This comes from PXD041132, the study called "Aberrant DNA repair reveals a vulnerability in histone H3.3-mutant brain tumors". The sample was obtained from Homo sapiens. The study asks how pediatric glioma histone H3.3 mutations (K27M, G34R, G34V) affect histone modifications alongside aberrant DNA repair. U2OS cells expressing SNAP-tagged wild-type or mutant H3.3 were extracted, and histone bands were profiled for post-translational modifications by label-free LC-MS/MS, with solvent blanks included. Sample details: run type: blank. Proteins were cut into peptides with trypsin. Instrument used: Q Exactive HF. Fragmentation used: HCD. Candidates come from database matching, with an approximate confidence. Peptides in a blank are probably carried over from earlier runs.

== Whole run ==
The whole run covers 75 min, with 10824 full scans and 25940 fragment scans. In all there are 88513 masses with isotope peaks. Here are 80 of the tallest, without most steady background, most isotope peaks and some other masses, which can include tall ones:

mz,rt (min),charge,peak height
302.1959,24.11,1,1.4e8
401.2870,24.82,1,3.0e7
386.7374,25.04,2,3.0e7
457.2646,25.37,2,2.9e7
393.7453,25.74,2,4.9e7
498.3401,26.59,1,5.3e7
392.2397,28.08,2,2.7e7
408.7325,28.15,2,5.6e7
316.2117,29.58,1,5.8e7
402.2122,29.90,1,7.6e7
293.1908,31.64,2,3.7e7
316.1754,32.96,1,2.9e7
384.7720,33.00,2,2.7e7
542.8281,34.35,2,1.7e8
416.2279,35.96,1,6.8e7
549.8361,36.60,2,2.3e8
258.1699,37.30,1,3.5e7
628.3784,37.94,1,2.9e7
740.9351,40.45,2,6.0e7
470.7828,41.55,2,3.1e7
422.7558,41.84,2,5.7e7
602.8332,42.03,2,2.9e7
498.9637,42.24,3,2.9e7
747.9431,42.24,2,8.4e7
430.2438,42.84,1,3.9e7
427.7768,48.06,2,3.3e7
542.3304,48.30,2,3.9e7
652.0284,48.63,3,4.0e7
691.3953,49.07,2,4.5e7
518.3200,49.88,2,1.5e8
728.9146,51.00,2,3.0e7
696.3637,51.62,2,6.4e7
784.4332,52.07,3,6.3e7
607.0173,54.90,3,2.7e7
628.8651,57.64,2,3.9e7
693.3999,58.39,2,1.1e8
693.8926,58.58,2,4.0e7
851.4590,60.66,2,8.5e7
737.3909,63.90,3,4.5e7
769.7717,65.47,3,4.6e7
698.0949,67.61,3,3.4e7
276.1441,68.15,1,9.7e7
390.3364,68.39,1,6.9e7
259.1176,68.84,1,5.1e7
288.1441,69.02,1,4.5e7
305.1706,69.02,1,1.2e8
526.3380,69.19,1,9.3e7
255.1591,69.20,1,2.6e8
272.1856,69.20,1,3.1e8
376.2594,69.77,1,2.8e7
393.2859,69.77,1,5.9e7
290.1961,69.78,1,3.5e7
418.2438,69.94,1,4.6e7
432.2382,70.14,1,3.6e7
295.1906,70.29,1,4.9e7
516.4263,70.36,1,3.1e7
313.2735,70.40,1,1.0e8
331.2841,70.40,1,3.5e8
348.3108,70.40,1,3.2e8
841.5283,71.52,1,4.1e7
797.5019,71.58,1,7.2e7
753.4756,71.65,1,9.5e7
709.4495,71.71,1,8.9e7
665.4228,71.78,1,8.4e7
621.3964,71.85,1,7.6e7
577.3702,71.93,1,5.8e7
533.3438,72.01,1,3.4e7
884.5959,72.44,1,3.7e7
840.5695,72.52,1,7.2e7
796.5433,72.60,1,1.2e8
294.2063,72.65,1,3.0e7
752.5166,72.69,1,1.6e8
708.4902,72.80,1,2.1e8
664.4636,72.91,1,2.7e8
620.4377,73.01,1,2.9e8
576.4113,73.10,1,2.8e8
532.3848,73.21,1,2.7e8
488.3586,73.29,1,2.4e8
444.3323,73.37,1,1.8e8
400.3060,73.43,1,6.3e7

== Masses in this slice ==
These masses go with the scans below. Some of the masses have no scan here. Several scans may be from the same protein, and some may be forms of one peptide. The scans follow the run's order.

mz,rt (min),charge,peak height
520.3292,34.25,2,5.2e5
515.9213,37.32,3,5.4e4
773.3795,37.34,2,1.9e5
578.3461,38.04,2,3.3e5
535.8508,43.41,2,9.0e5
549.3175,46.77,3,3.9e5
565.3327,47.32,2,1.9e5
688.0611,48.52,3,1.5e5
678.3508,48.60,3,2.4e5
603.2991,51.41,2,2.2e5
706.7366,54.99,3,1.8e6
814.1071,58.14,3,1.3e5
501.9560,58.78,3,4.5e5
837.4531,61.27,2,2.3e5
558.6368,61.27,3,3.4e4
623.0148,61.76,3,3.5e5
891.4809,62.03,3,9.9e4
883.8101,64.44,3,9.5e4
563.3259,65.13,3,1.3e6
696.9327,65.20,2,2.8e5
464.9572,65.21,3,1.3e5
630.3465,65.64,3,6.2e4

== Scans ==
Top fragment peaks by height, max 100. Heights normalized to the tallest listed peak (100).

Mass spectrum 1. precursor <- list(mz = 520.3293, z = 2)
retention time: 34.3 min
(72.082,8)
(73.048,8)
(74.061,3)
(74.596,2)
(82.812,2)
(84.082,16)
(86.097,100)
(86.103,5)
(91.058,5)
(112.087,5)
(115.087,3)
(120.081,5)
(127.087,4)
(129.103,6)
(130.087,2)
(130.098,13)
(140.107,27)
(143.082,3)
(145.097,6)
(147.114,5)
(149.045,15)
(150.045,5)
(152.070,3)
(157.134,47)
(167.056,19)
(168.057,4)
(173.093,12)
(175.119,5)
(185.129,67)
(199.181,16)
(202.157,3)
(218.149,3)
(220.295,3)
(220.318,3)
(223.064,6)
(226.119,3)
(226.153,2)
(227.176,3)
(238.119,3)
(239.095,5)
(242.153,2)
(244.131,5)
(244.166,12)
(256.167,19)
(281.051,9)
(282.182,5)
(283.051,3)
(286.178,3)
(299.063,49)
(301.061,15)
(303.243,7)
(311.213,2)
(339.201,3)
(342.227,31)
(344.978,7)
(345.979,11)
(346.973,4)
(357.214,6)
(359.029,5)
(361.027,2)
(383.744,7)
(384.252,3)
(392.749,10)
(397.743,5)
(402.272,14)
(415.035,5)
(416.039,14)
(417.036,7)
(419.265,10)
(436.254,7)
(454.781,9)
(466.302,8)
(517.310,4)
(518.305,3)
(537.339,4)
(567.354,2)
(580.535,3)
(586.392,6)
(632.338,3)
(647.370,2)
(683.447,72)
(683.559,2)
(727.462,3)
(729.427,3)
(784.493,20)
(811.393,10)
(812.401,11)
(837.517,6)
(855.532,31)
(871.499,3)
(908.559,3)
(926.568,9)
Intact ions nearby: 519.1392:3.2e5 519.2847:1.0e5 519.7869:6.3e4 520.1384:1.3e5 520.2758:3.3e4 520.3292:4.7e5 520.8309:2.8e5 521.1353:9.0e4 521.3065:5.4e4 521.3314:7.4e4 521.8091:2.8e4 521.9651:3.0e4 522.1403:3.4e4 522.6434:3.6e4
Identified fragments:
* 147.114 = y1
* 218.149 = y2
* 402.272 = y3
* 586.392 = y4
* 683.447 = y5
* 342.227 = y5++
* 784.493 = y6
* 392.749 = y6++
* 855.532 = y7
* 926.568 = y8
* 185.129 = b2
* 256.167 = b3
* 357.214 = b4
* 129.103 = y1-H2O
* 130.087 = y1-NH3
* 383.744 = y6-H2O++
* 837.517 = y7-H2O
* 419.265 = y7-H2O++
* 908.559 = y8-H2O
* 454.781 = y8-H2O++
* 339.201 = b4-H2O
* 436.254 = b5-H2O
* 157.134 = a2
* 115.087 = internal-AA-CO
* 143.082 = internal-AA
* 145.097 = internal-AT-CO
* 173.093 = internal-AT
* 226.119 = internal-AAT-H2O
* 244.131 = internal-AAT
* 282.182 = internal-PK[+56.0262]
* 466.302 = internal-PK[+56.0262]K[+56.0262]
* 537.339 = internal-PK[+56.0262]K[+56.0262]A
* 567.354 = internal-TPK[+56.0262]K[+56.0262]
* 74.061 = Imm-T
* 84.082 = Imm-K-NH3
* 86.097 = Imm-L/I
Best match: LAATPK[+56.0262]K[+56.0262]AK
Estimated confidence: fairly confident
Protein: Histone H1.0 (H1-0, P07305)

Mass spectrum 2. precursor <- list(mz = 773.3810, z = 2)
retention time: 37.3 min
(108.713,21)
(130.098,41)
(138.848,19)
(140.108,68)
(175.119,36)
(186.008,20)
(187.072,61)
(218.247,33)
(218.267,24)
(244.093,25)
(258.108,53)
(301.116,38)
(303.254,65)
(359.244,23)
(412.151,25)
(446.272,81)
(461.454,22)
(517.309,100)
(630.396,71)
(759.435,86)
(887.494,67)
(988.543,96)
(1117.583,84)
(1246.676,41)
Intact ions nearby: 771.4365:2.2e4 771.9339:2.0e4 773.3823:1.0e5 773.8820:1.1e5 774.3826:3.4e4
Identified fragments:
* 175.119 = y1
* 359.244 = y2
* 446.272 = y3
* 517.309 = y4
* 630.396 = y5
* 759.435 = y6
* 887.494 = y7
* 988.543 = y8
* 1117.583 = y9
* 301.116 = b4
* 412.151 = b5-NH3
* 187.072 = internal-GE
* 244.093 = internal-GGE
* 258.108 = internal-EQ
Best match: GGGEQETQELASK[+56.0262]R
Estimated confidence: fairly confident
Protein: Transcriptional regulator protein Pur-beta (PURB, Q96QR8)

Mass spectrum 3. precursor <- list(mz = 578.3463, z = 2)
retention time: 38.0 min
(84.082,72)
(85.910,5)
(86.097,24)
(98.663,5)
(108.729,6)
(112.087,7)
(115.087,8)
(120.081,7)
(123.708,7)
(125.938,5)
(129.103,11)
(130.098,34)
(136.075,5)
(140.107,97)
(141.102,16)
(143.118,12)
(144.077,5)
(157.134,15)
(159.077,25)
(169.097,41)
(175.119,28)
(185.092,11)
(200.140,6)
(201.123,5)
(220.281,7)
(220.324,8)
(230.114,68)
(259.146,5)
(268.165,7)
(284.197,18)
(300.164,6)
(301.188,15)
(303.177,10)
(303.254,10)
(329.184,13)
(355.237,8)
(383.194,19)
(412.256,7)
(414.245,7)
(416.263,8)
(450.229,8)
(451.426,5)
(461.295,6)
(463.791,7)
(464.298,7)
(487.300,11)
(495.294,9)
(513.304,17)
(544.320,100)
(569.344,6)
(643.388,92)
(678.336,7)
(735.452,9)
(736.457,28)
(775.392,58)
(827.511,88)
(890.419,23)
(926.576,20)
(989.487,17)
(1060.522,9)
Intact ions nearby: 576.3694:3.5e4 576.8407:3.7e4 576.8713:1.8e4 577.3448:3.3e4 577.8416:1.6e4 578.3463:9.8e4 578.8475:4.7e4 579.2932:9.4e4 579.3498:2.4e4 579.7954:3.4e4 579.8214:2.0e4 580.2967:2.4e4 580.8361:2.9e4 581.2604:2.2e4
Identified fragments:
* 175.119 = y1
* 303.177 = y2
* 416.263 = y3
* 487.300 = y4
* 544.320 = y5
* 643.388 = y6
* 827.511 = y7
* 926.576 = y8
* 463.791 = y8++
* 159.077 = b2
* 230.114 = b3
* 329.184 = b4
* 513.304 = b5
* 495.294 = b5-H2O
* 301.188 = a4
* 569.344 = parent-H2O++
* 284.197 = internal-VK[+56.0262]
* 355.237 = internal-AVK[+56.0262]
* 412.256 = internal-GAVK[+56.0262]
* 86.097 = Imm-L/I
* 112.087 = Imm-R-NH3
Best match: TGAVK[+56.0262]VGAIQR
Estimated confidence: fairly confident
Protein: Endoplasmic reticulum resident protein 29 (ERP29, P30040)

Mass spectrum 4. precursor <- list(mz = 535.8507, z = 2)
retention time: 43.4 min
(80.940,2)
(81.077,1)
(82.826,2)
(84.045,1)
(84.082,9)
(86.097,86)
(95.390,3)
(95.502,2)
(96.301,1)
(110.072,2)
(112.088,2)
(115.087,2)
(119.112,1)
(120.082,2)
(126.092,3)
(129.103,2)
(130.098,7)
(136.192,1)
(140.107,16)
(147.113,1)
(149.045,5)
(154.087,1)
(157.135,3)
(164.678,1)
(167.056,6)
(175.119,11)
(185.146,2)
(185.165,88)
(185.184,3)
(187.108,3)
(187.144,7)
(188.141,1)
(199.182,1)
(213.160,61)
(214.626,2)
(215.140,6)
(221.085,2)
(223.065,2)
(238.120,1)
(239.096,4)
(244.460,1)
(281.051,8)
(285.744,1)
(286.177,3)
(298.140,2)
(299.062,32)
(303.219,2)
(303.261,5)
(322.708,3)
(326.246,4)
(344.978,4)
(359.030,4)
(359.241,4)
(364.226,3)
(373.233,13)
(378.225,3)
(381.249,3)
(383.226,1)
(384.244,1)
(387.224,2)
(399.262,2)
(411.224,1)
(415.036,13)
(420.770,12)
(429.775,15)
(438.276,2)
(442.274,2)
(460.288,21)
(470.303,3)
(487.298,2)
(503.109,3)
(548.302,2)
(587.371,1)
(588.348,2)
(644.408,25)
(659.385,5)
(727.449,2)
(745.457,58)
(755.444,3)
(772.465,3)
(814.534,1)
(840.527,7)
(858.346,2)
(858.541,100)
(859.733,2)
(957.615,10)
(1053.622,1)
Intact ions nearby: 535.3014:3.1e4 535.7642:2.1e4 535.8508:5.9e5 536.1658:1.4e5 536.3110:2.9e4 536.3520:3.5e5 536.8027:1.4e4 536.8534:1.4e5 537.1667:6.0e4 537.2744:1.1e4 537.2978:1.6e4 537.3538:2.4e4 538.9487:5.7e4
Identified fragments:
* 175.119 = y1
* 359.241 = y2
* 460.288 = y3
* 644.408 = y4
* 322.708 = y4++
* 745.457 = y5
* 373.233 = y5++
* 858.541 = y6
* 429.775 = y6++
* 957.615 = y7
* 213.160 = b2
* 326.246 = b3
* 442.274 = y3-H2O
* 727.449 = y5-H2O
* 364.226 = y5-H2O++
* 840.527 = y6-H2O
* 420.770 = y6-H2O++
* 470.303 = y7-H2O++
* 185.165 = a2
* 187.144 = internal-LT-CO
* 215.140 = internal-LT
* 286.177 = internal-TK[+56.0262]
* 381.249 = internal-LTK[+56.0262]-H2O
* 387.224 = internal-TK[+56.0262]T
* 399.262 = internal-LTK[+56.0262]
* 86.097 = Imm-L/I
* 112.088 = Imm-R-NH3
Best match: IVLTK[+56.0262]TK[+56.0262]R
Estimated confidence: fairly confident
Protein: NudC domain-containing protein 2 (NUDCD2, Q8WVJ2)

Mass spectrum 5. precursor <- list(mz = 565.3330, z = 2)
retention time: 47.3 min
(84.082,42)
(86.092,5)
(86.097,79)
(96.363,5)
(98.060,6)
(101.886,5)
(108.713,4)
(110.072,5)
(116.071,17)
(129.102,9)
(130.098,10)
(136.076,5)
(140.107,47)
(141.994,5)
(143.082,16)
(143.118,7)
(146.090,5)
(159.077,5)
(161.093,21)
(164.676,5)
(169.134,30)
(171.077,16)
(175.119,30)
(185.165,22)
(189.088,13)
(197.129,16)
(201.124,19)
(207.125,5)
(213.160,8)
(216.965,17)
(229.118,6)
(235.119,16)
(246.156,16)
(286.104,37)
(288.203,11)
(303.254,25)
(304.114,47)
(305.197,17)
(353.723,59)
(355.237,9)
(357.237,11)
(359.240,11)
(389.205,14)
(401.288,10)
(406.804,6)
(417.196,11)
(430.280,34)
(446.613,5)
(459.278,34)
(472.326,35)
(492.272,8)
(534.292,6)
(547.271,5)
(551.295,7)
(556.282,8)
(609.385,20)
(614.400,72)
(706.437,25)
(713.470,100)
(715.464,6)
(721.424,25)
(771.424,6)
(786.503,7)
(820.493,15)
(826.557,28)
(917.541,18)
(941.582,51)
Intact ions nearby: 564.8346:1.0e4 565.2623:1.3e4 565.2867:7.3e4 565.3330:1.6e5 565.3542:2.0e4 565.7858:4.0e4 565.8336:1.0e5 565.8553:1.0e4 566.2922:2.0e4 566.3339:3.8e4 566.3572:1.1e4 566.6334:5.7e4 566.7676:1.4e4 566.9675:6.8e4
Identified fragments:
* 175.119 = y1
* 246.156 = y2
* 359.240 = y3
* 430.280 = y4
* 614.400 = y5
* 713.470 = y6
* 357.237 = y6++
* 826.557 = y7
* 941.582 = y8
* 189.088 = b2
* 304.114 = b3
* 417.196 = b4
* 771.424 = b7
* 171.077 = b2-H2O
* 286.104 = b3-H2O
* 161.093 = a2
* 389.205 = a4
* 185.165 = internal-IV-CO
* 201.124 = internal-DI-CO
* 213.160 = internal-IV
* 229.118 = internal-DI
* 355.237 = internal-VK[+56.0262]A
* 86.097 = Imm-L/I
Best match: STDIVK[+56.0262]AIAR
Estimated confidence: fairly confident
Protein: NADH dehydrogenase [ubiquinone] flavoprotein 1, mitochondrial (NDUFV1, P49821)

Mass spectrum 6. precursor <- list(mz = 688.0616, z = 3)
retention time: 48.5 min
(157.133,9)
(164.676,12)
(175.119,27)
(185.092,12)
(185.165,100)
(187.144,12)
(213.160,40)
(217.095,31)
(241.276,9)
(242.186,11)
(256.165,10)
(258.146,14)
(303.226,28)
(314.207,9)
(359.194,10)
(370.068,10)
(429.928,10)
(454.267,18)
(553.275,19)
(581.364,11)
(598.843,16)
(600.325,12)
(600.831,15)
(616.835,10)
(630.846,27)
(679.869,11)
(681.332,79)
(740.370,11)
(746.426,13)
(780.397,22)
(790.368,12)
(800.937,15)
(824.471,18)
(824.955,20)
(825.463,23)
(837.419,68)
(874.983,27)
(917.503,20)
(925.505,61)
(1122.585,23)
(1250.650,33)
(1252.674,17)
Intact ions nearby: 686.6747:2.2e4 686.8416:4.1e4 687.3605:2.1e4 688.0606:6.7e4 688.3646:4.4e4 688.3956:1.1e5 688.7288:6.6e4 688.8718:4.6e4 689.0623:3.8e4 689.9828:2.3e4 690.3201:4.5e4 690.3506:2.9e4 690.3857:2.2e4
Identified fragments:
* 175.119 = y1
* 553.275 = y5
* 681.332 = y7
* 780.397 = y8
* 837.419 = y9
* 1122.585 = y11
* 1250.650 = y12
* 746.426 = y14++
* 824.471 = y16++
* 874.983 = y17++
* 925.505 = y18++
* 213.160 = b2
* 314.207 = b3
* 616.835 = y12-H2O++
* 454.267 = b5-H2O
* 185.165 = a2
* 242.186 = internal-LK
* 258.146 = internal-TGV
* 359.194 = internal-VTTG
Best match: LVTTGVLKQTK[+56.0262]GVGASGSFR
Estimated confidence: fairly confident
Protein: Histone H1.0 (H1-0, P07305)

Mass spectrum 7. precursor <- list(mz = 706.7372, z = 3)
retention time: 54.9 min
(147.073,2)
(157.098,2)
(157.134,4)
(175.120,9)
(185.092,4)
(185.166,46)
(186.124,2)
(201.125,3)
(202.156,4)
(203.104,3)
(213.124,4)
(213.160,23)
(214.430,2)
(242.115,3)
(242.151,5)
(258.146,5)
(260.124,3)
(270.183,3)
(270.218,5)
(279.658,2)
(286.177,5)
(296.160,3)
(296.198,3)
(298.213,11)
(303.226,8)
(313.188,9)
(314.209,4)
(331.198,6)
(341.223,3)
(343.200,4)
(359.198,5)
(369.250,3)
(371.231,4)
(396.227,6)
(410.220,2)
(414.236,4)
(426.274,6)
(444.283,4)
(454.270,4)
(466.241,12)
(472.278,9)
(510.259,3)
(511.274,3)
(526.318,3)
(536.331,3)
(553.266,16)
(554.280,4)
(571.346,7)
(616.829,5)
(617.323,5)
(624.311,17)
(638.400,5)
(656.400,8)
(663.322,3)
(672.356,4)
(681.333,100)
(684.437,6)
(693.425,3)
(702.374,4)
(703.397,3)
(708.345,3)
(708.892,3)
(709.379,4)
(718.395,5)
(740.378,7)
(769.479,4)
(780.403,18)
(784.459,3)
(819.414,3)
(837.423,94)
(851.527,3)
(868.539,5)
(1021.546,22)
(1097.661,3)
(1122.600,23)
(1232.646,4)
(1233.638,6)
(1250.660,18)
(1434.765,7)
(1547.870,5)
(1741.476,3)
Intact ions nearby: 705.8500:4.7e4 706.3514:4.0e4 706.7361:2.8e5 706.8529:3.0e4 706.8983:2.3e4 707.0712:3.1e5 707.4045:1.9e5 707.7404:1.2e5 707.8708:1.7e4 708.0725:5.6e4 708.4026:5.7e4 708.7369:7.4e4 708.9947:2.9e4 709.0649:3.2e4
Against scan 6, the neutral mass is about 56.03 Da heavier. Shared peaks include that scan's b3, y1, y5, y7, y8, y9, y11 and y12.
Identified fragments:
* 175.120 = y1
* 466.241 = y4
* 553.266 = y5
* 624.311 = y6
* 681.333 = y7
* 780.403 = y8
* 837.423 = y9
* 1021.546 = y10
* 511.274 = y10++
* 1122.600 = y11
* 1250.660 = y12
* 1434.765 = y13
* 1547.870 = y14
* 213.160 = b2
* 314.209 = b3
* 472.278 = b5
* 571.346 = b6
* 684.437 = b7
* 1097.661 = b10
* 663.322 = y7-H2O
* 819.414 = y9-H2O
* 1232.646 = y12-H2O
* 1233.638 = y12-NH3
* 616.829 = y12-H2O++
* 617.323 = y12-NH3++
* 708.892 = y13-H2O++
* 709.379 = y13-NH3++
* 296.198 = b3-H2O
* 454.270 = b5-H2O
* 851.527 = b8-NH3
* 185.166 = a2
* 444.283 = a5
* 157.098 = internal-GV
* 185.092 = internal-TT-H2O
* 201.125 = internal-VT
* 203.104 = internal-TT
* 242.115 = internal-TTG-H2O
* 242.151 = internal-K[+56.0262]G
* 258.146 = internal-TGV
* 260.124 = internal-TTG
* 270.183 = internal-GVL
* 270.218 = internal-LK[+56.0262]-CO
* 286.177 = internal-TK[+56.0262]
* 298.213 = internal-LK[+56.0262]
* 313.188 = internal-K[+56.0262]Q
* 343.200 = internal-TK[+56.0262]G
* 371.231 = internal-TGVL
* 396.227 = internal-K[+56.0262]QT-H2O
* 414.236 = internal-K[+56.0262]QT
* 426.274 = internal-LK[+56.0262]Q
Best match: LVTTGVLK[+56.0262]QTK[+56.0262]GVGASGSFR
Estimated confidence: fairly confident
Protein: Histone H1.0 (H1-0, P07305)

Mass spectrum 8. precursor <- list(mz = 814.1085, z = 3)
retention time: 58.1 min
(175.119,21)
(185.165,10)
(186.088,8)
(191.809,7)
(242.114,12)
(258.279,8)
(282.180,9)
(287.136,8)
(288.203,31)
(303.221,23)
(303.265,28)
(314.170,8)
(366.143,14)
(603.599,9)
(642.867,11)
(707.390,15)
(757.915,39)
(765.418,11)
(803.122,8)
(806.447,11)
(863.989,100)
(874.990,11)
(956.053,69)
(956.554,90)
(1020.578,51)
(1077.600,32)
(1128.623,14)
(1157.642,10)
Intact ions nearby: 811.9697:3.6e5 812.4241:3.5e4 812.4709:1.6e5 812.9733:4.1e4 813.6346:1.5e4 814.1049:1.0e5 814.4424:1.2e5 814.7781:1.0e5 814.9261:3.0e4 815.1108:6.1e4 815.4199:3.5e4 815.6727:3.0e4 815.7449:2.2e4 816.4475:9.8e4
Identified fragments:
* 175.119 = y1
* 288.203 = y2
* 642.867 = y11++
* 707.390 = y12++
* 757.915 = y13++
* 863.989 = y15++
* 956.053 = y16++
* 1020.578 = y17++
* 1077.600 = y18++
* 186.088 = b3
* 287.136 = b4
* 314.170 = internal-EK[+56.0262]
* 956.554 = y16++ M+1
Best match: GAGTNEK[+56.0262]VLTEIIASRTPEELR
Estimated confidence: tentative
Protein: Annexin A5 (ANXA5, P08758), if the peptide is right

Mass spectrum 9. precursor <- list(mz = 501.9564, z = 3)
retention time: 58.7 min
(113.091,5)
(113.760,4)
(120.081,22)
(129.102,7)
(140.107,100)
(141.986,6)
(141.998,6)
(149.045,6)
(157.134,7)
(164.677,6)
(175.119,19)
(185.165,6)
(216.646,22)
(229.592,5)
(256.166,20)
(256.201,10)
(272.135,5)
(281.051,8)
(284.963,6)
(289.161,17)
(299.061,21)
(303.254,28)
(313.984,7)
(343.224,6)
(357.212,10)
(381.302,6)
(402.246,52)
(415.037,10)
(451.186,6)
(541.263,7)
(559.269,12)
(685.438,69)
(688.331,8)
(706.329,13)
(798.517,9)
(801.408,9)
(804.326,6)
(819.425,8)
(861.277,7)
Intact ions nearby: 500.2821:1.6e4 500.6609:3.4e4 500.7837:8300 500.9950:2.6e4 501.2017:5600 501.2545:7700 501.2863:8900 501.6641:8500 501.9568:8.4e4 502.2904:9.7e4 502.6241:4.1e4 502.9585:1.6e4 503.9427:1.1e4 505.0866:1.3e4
Identified fragments:
* 175.119 = y1
* 289.161 = y2
* 402.246 = y3
* 685.438 = y5
* 343.224 = y5++
* 798.517 = y6
* 256.166 = b2
* 357.212 = b3
* 559.269 = b5
* 706.329 = b6
* 819.425 = b7
* 272.135 = y2-NH3
* 541.263 = b5-H2O
* 688.331 = b6-H2O
* 801.408 = b7-H2O
* 120.081 = Imm-F
Best match: AK[+56.0262]TSDFLK[+56.0262]VLNR
Estimated confidence: leaning
Protein: Actin-related protein 2/3 complex subunit 2 (ARPC2, O15144), if the peptide is right

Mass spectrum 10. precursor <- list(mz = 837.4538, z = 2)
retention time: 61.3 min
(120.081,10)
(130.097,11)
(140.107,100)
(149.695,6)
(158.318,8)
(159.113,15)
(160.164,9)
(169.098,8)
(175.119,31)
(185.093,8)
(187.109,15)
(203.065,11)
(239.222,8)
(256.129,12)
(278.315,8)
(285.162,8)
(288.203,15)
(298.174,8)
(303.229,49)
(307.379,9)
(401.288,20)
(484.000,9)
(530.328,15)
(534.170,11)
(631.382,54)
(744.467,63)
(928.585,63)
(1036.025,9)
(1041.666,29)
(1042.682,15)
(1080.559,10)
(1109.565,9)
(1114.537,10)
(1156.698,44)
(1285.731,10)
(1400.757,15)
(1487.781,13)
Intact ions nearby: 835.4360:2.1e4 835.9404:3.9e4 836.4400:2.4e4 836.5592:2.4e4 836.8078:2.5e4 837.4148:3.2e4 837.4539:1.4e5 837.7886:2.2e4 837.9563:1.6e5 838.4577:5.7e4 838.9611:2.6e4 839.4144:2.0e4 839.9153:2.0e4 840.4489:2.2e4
Identified fragments:
* 175.119 = y1
* 288.203 = y2
* 401.288 = y3
* 530.328 = y4
* 631.382 = y5
* 744.467 = y6
* 928.585 = y7
* 1041.666 = y8
* 1156.698 = y9
* 1285.731 = y10
* 1400.757 = y11
* 1487.781 = y12
* 187.109 = b2
* 169.098 = b2-H2O
* 256.129 = b3-H2O
* 159.113 = a2
* 203.065 = internal-SD
Best match: VSSDEDLK[+56.0262]LTELLR
Estimated confidence: fairly confident
Protein: Sorting nexin-5 (SNX5, Q9Y5X3)

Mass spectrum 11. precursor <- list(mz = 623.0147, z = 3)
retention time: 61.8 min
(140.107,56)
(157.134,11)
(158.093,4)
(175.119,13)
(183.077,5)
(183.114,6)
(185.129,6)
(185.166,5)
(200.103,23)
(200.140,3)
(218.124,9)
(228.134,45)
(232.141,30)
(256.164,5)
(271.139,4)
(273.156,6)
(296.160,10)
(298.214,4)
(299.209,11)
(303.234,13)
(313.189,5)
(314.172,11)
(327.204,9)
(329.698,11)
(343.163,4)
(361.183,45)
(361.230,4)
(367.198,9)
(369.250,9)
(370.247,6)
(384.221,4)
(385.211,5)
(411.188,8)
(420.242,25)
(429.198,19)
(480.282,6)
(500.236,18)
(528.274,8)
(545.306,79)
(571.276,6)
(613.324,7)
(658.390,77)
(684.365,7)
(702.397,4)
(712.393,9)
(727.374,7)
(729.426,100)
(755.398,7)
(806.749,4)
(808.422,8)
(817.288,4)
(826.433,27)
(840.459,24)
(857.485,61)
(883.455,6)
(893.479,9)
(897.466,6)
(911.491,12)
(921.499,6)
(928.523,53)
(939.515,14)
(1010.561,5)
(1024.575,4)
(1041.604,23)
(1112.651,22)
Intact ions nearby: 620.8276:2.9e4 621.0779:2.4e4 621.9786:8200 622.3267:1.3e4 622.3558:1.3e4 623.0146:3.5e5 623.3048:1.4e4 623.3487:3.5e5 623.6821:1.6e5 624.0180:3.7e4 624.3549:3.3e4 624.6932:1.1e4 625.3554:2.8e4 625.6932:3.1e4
Identified fragments:
* 175.119 = y1
* 232.141 = y2
* 361.183 = y3
* 545.306 = y4
* 273.156 = y4++
* 658.390 = y5
* 329.698 = y5++
* 729.426 = y6
* 857.485 = y7
* 928.523 = y8
* 1041.604 = y9
* 1112.651 = y10
* 228.134 = b3
* 327.204 = b4
* 571.276 = b6
* 755.398 = b7
* 826.433 = b8
* 939.515 = b9
* 1010.561 = b10
* 158.093 = y1-NH3
* 528.274 = y4-NH3
* 712.393 = y6-NH3
* 840.459 = y7-NH3
* 420.242 = y7-H2O++
* 911.491 = y8-NH3
* 1024.575 = y9-NH3
* 808.422 = b8-H2O
* 921.499 = b9-H2O
* 200.140 = a3
* 299.209 = a4
* 157.134 = internal-AL-CO
* 185.129 = internal-AL
* 200.103 = internal-AQ
* 256.164 = internal-K[+56.0262]A
* 271.139 = internal-AQA
* 296.160 = internal-EK[+56.0262]-H2O
* 298.214 = internal-LK[+56.0262]
* 313.189 = internal-LAQ
* 314.172 = internal-EK[+56.0262]
* 367.198 = internal-EK[+56.0262]A-H2O
* 369.250 = internal-K[+56.0262]AL
* 385.211 = internal-EK[+56.0262]A
* 411.188 = internal-DEK[+56.0262]-H2O
* 429.198 = internal-DEK[+56.0262]
* 500.236 = internal-DEK[+56.0262]A
Best match: GGLVDEK[+56.0262]ALAQALK[+56.0262]EGR
Estimated confidence: fairly confident
Protein: C-terminal-binding protein 1 (CTBP1, Q13363) (or a close relative)

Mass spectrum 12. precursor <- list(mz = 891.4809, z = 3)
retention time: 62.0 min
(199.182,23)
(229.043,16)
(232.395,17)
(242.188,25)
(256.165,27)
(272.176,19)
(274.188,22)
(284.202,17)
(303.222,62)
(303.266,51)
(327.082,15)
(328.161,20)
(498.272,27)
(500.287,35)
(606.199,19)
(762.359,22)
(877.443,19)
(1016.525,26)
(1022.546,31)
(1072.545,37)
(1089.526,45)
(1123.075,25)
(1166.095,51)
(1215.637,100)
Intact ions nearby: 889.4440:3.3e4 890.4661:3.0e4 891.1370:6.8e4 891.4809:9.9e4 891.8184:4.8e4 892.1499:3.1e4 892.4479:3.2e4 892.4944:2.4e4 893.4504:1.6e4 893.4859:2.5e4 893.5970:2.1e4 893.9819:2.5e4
Identified fragments:
* 274.188 = y2
* 500.287 = y4
* 762.359 = y6
* 1089.526 = y9
* 1166.095 = y20++
* 1215.637 = y21++
* 242.188 = b2
* 328.161 = internal-AQQ
Best match: IKVSNTLESRLDLIAQQMMPEVR selected as M+1
Estimated confidence: fairly confident
Protein: V-type proton ATPase subunit E 1 (ATP6V1E1, P36543)

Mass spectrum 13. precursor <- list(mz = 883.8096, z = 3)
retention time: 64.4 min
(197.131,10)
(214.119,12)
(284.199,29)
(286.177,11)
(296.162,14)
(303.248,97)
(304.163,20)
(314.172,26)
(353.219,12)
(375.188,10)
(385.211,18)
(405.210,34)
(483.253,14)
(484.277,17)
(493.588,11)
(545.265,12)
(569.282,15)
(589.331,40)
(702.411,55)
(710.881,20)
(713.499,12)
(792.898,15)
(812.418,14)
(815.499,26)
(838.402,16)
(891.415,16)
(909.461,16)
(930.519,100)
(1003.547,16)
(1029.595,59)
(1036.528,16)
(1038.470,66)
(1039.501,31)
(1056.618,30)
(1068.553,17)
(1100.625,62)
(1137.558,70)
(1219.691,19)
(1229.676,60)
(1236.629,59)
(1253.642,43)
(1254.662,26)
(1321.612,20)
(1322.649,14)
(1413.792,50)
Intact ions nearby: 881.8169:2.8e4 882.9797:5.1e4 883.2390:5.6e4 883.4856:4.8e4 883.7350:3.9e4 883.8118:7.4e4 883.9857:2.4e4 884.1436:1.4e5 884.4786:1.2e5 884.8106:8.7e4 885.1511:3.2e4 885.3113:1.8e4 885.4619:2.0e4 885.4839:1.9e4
Identified fragments:
* 304.163 = y2
* 405.210 = y3
* 589.331 = y4
* 702.411 = y5
* 815.499 = y6
* 930.519 = y7
* 1029.595 = y8
* 1100.625 = y9
* 1229.676 = y10
* 1413.792 = y11
* 838.402 = b9
* 1038.470 = b11
* 1137.558 = b12
* 569.282 = b12++
* 1236.629 = b13
* 710.881 = b14++
* 891.415 = b10-H2O
* 909.461 = b18-NH3++
* 284.199 = internal-VK[+56.0262]
* 286.177 = internal-K[+56.0262]T
* 296.162 = internal-K[+56.0262]E-H2O
* 314.172 = internal-K[+56.0262]E
* 385.211 = internal-K[+56.0262]EA
* 484.277 = internal-VK[+56.0262]EA
Best match: TVHAGEVGSAEVVK[+56.0262]EAVDILK[+56.0262]TER
Estimated confidence: fairly confident
Protein: Adenosine deaminase (ADA, P00813)

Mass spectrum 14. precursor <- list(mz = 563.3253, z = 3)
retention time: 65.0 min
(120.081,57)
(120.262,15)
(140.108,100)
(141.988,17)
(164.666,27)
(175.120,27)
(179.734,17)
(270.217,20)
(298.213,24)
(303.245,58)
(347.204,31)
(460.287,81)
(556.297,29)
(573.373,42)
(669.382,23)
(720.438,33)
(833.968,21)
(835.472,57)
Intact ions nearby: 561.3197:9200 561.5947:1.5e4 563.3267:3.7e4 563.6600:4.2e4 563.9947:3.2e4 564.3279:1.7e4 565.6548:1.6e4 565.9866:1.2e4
Identified fragments:
* 175.120 = y1
* 347.204 = y3
* 460.287 = y4
* 573.373 = y5
* 720.438 = y6
* 835.472 = y7
* 298.213 = b2
* 556.297 = b4
* 669.382 = b5
* 270.217 = a2
* 120.081 = Imm-F
Best match: K[+56.0262]IEEIK[+56.0262]DFLLTAR
Estimated confidence: leaning
Other candidates: [+56.0262]-KIEEIK[+56.0262]DFLLTAR [doubtful]
Localization is not certain.
Protein: Large ribosomal subunit protein eL38 (RPL38, P63173)

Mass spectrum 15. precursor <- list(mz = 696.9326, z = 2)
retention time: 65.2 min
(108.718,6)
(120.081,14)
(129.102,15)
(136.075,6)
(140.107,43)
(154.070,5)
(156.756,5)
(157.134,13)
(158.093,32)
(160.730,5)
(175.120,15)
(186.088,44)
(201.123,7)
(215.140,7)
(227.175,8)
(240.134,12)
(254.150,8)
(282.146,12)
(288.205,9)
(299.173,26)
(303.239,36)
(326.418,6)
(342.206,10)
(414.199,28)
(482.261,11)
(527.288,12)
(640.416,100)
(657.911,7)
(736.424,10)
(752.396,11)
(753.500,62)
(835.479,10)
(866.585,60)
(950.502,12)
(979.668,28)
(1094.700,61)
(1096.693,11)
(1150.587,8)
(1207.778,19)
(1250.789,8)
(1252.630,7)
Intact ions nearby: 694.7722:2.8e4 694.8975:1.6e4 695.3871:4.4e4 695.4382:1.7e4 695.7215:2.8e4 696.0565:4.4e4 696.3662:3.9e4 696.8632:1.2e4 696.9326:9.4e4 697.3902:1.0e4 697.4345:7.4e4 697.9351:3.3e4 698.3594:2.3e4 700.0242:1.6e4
Identified fragments:
* 175.120 = y1
* 640.416 = y5
* 753.500 = y6
* 866.585 = y7
* 979.668 = y8
* 1094.700 = y9
* 1207.778 = y10
* 186.088 = b2
* 299.173 = b3
* 414.199 = b4
* 527.288 = b5
* 282.146 = b3-NH3
* 736.424 = b7-NH3
* 158.093 = a2
* 227.175 = internal-LL
* 342.206 = internal-LDL
Best match: NALDLLLPK[+56.0262]LAR
Estimated confidence: fairly confident
Protein: Adenylosuccinate lyase (ADSL, P30566)

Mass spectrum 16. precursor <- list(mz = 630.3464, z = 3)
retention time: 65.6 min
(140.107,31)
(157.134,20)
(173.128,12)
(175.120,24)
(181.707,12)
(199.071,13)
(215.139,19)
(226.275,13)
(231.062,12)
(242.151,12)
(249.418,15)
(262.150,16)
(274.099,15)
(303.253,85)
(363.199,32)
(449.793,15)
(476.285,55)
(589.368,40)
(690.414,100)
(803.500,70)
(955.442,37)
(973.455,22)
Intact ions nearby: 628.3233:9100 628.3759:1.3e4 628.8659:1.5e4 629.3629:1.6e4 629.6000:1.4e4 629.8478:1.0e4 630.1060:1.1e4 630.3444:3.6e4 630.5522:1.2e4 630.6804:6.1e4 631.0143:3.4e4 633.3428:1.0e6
Identified fragments:
* 175.120 = y1
* 262.150 = y2
* 363.199 = y3
* 476.285 = y4
* 589.368 = y5
* 690.414 = y6
* 803.500 = y7
* 242.151 = b2
* 973.455 = b9
* 449.793 = y8-H2O++
* 955.442 = b9-H2O
* 157.134 = a1
* 215.139 = internal-LT
Best match: [+56.0262]-KGLGTDEESILTLLTSR
Estimated confidence: leaning
Other candidates: K[+56.0262]GLGTDEESILTLLTSR [doubtful]
Localization is not certain.
Protein: Annexin A5 (ANXA5, P08758)

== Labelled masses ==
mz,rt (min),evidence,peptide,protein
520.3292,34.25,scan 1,LAATPK[+56.0262]K[+56.0262]AK,H1-0
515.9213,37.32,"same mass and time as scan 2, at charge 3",GGGEQETQELASK[+56.0262]R,PURB
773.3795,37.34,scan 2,GGGEQETQELASK[+56.0262]R,PURB
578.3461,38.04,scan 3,TGAVK[+56.0262]VGAIQR,ERP29
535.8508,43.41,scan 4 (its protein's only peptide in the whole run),IVLTK[+56.0262]TK[+56.0262]R,NUDCD2 (rests on one peptide)
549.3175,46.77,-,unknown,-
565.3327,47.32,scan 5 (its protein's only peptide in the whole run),STDIVK[+56.0262]AIAR,NDUFV1 (rests on one peptide)
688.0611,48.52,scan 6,LVTTGVLKQTK[+56.0262]GVGASGSFR,H1-0
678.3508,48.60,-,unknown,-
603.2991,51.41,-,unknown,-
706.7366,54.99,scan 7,LVTTGVLK[+56.0262]QTK[+56.0262]GVGASGSFR,H1-0
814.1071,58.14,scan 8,GAGTNEK[+56.0262]VLTEIIASRTPEELR (only a guess),"ANXA5, if the peptide is right"
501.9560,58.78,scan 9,AK[+56.0262]TSDFLK[+56.0262]VLNR (uncertain),"ARPC2, if the peptide is right"
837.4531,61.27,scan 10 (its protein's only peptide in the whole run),VSSDEDLK[+56.0262]LTELLR,SNX5 (rests on one peptide)
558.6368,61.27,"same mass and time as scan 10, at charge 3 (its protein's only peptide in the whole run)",VSSDEDLK[+56.0262]LTELLR,SNX5 (rests on one peptide)
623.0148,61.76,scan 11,GGLVDEK[+56.0262]ALAQALK[+56.0262]EGR,CTBP1 (or a close relative)
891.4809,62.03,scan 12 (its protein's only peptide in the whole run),IKVSNTLESRLDLIAQQMMPEVR selected as M+1,ATP6V1E1 (rests on one peptide)
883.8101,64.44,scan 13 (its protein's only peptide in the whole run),TVHAGEVGSAEVVK[+56.0262]EAVDILK[+56.0262]TER,ADA (rests on one peptide)
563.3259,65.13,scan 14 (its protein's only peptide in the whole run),K[+56.0262]IEEIK[+56.0262]DFLLTAR (site uncertain),RPL38 (rests on one peptide)
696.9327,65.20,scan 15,NALDLLLPK[+56.0262]LAR,ADSL
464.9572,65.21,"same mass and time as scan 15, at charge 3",NALDLLLPK[+56.0262]LAR,ADSL
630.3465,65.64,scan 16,[+56.0262]-KGLGTDEESILTLLTSR (site uncertain),ANXA5

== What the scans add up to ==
- Scans 1, 6 and 7: 2 peptides of Histone H1.0 (H1-0, P07305). These scans cover residues 75-94 and 150-158 of its 194 residues.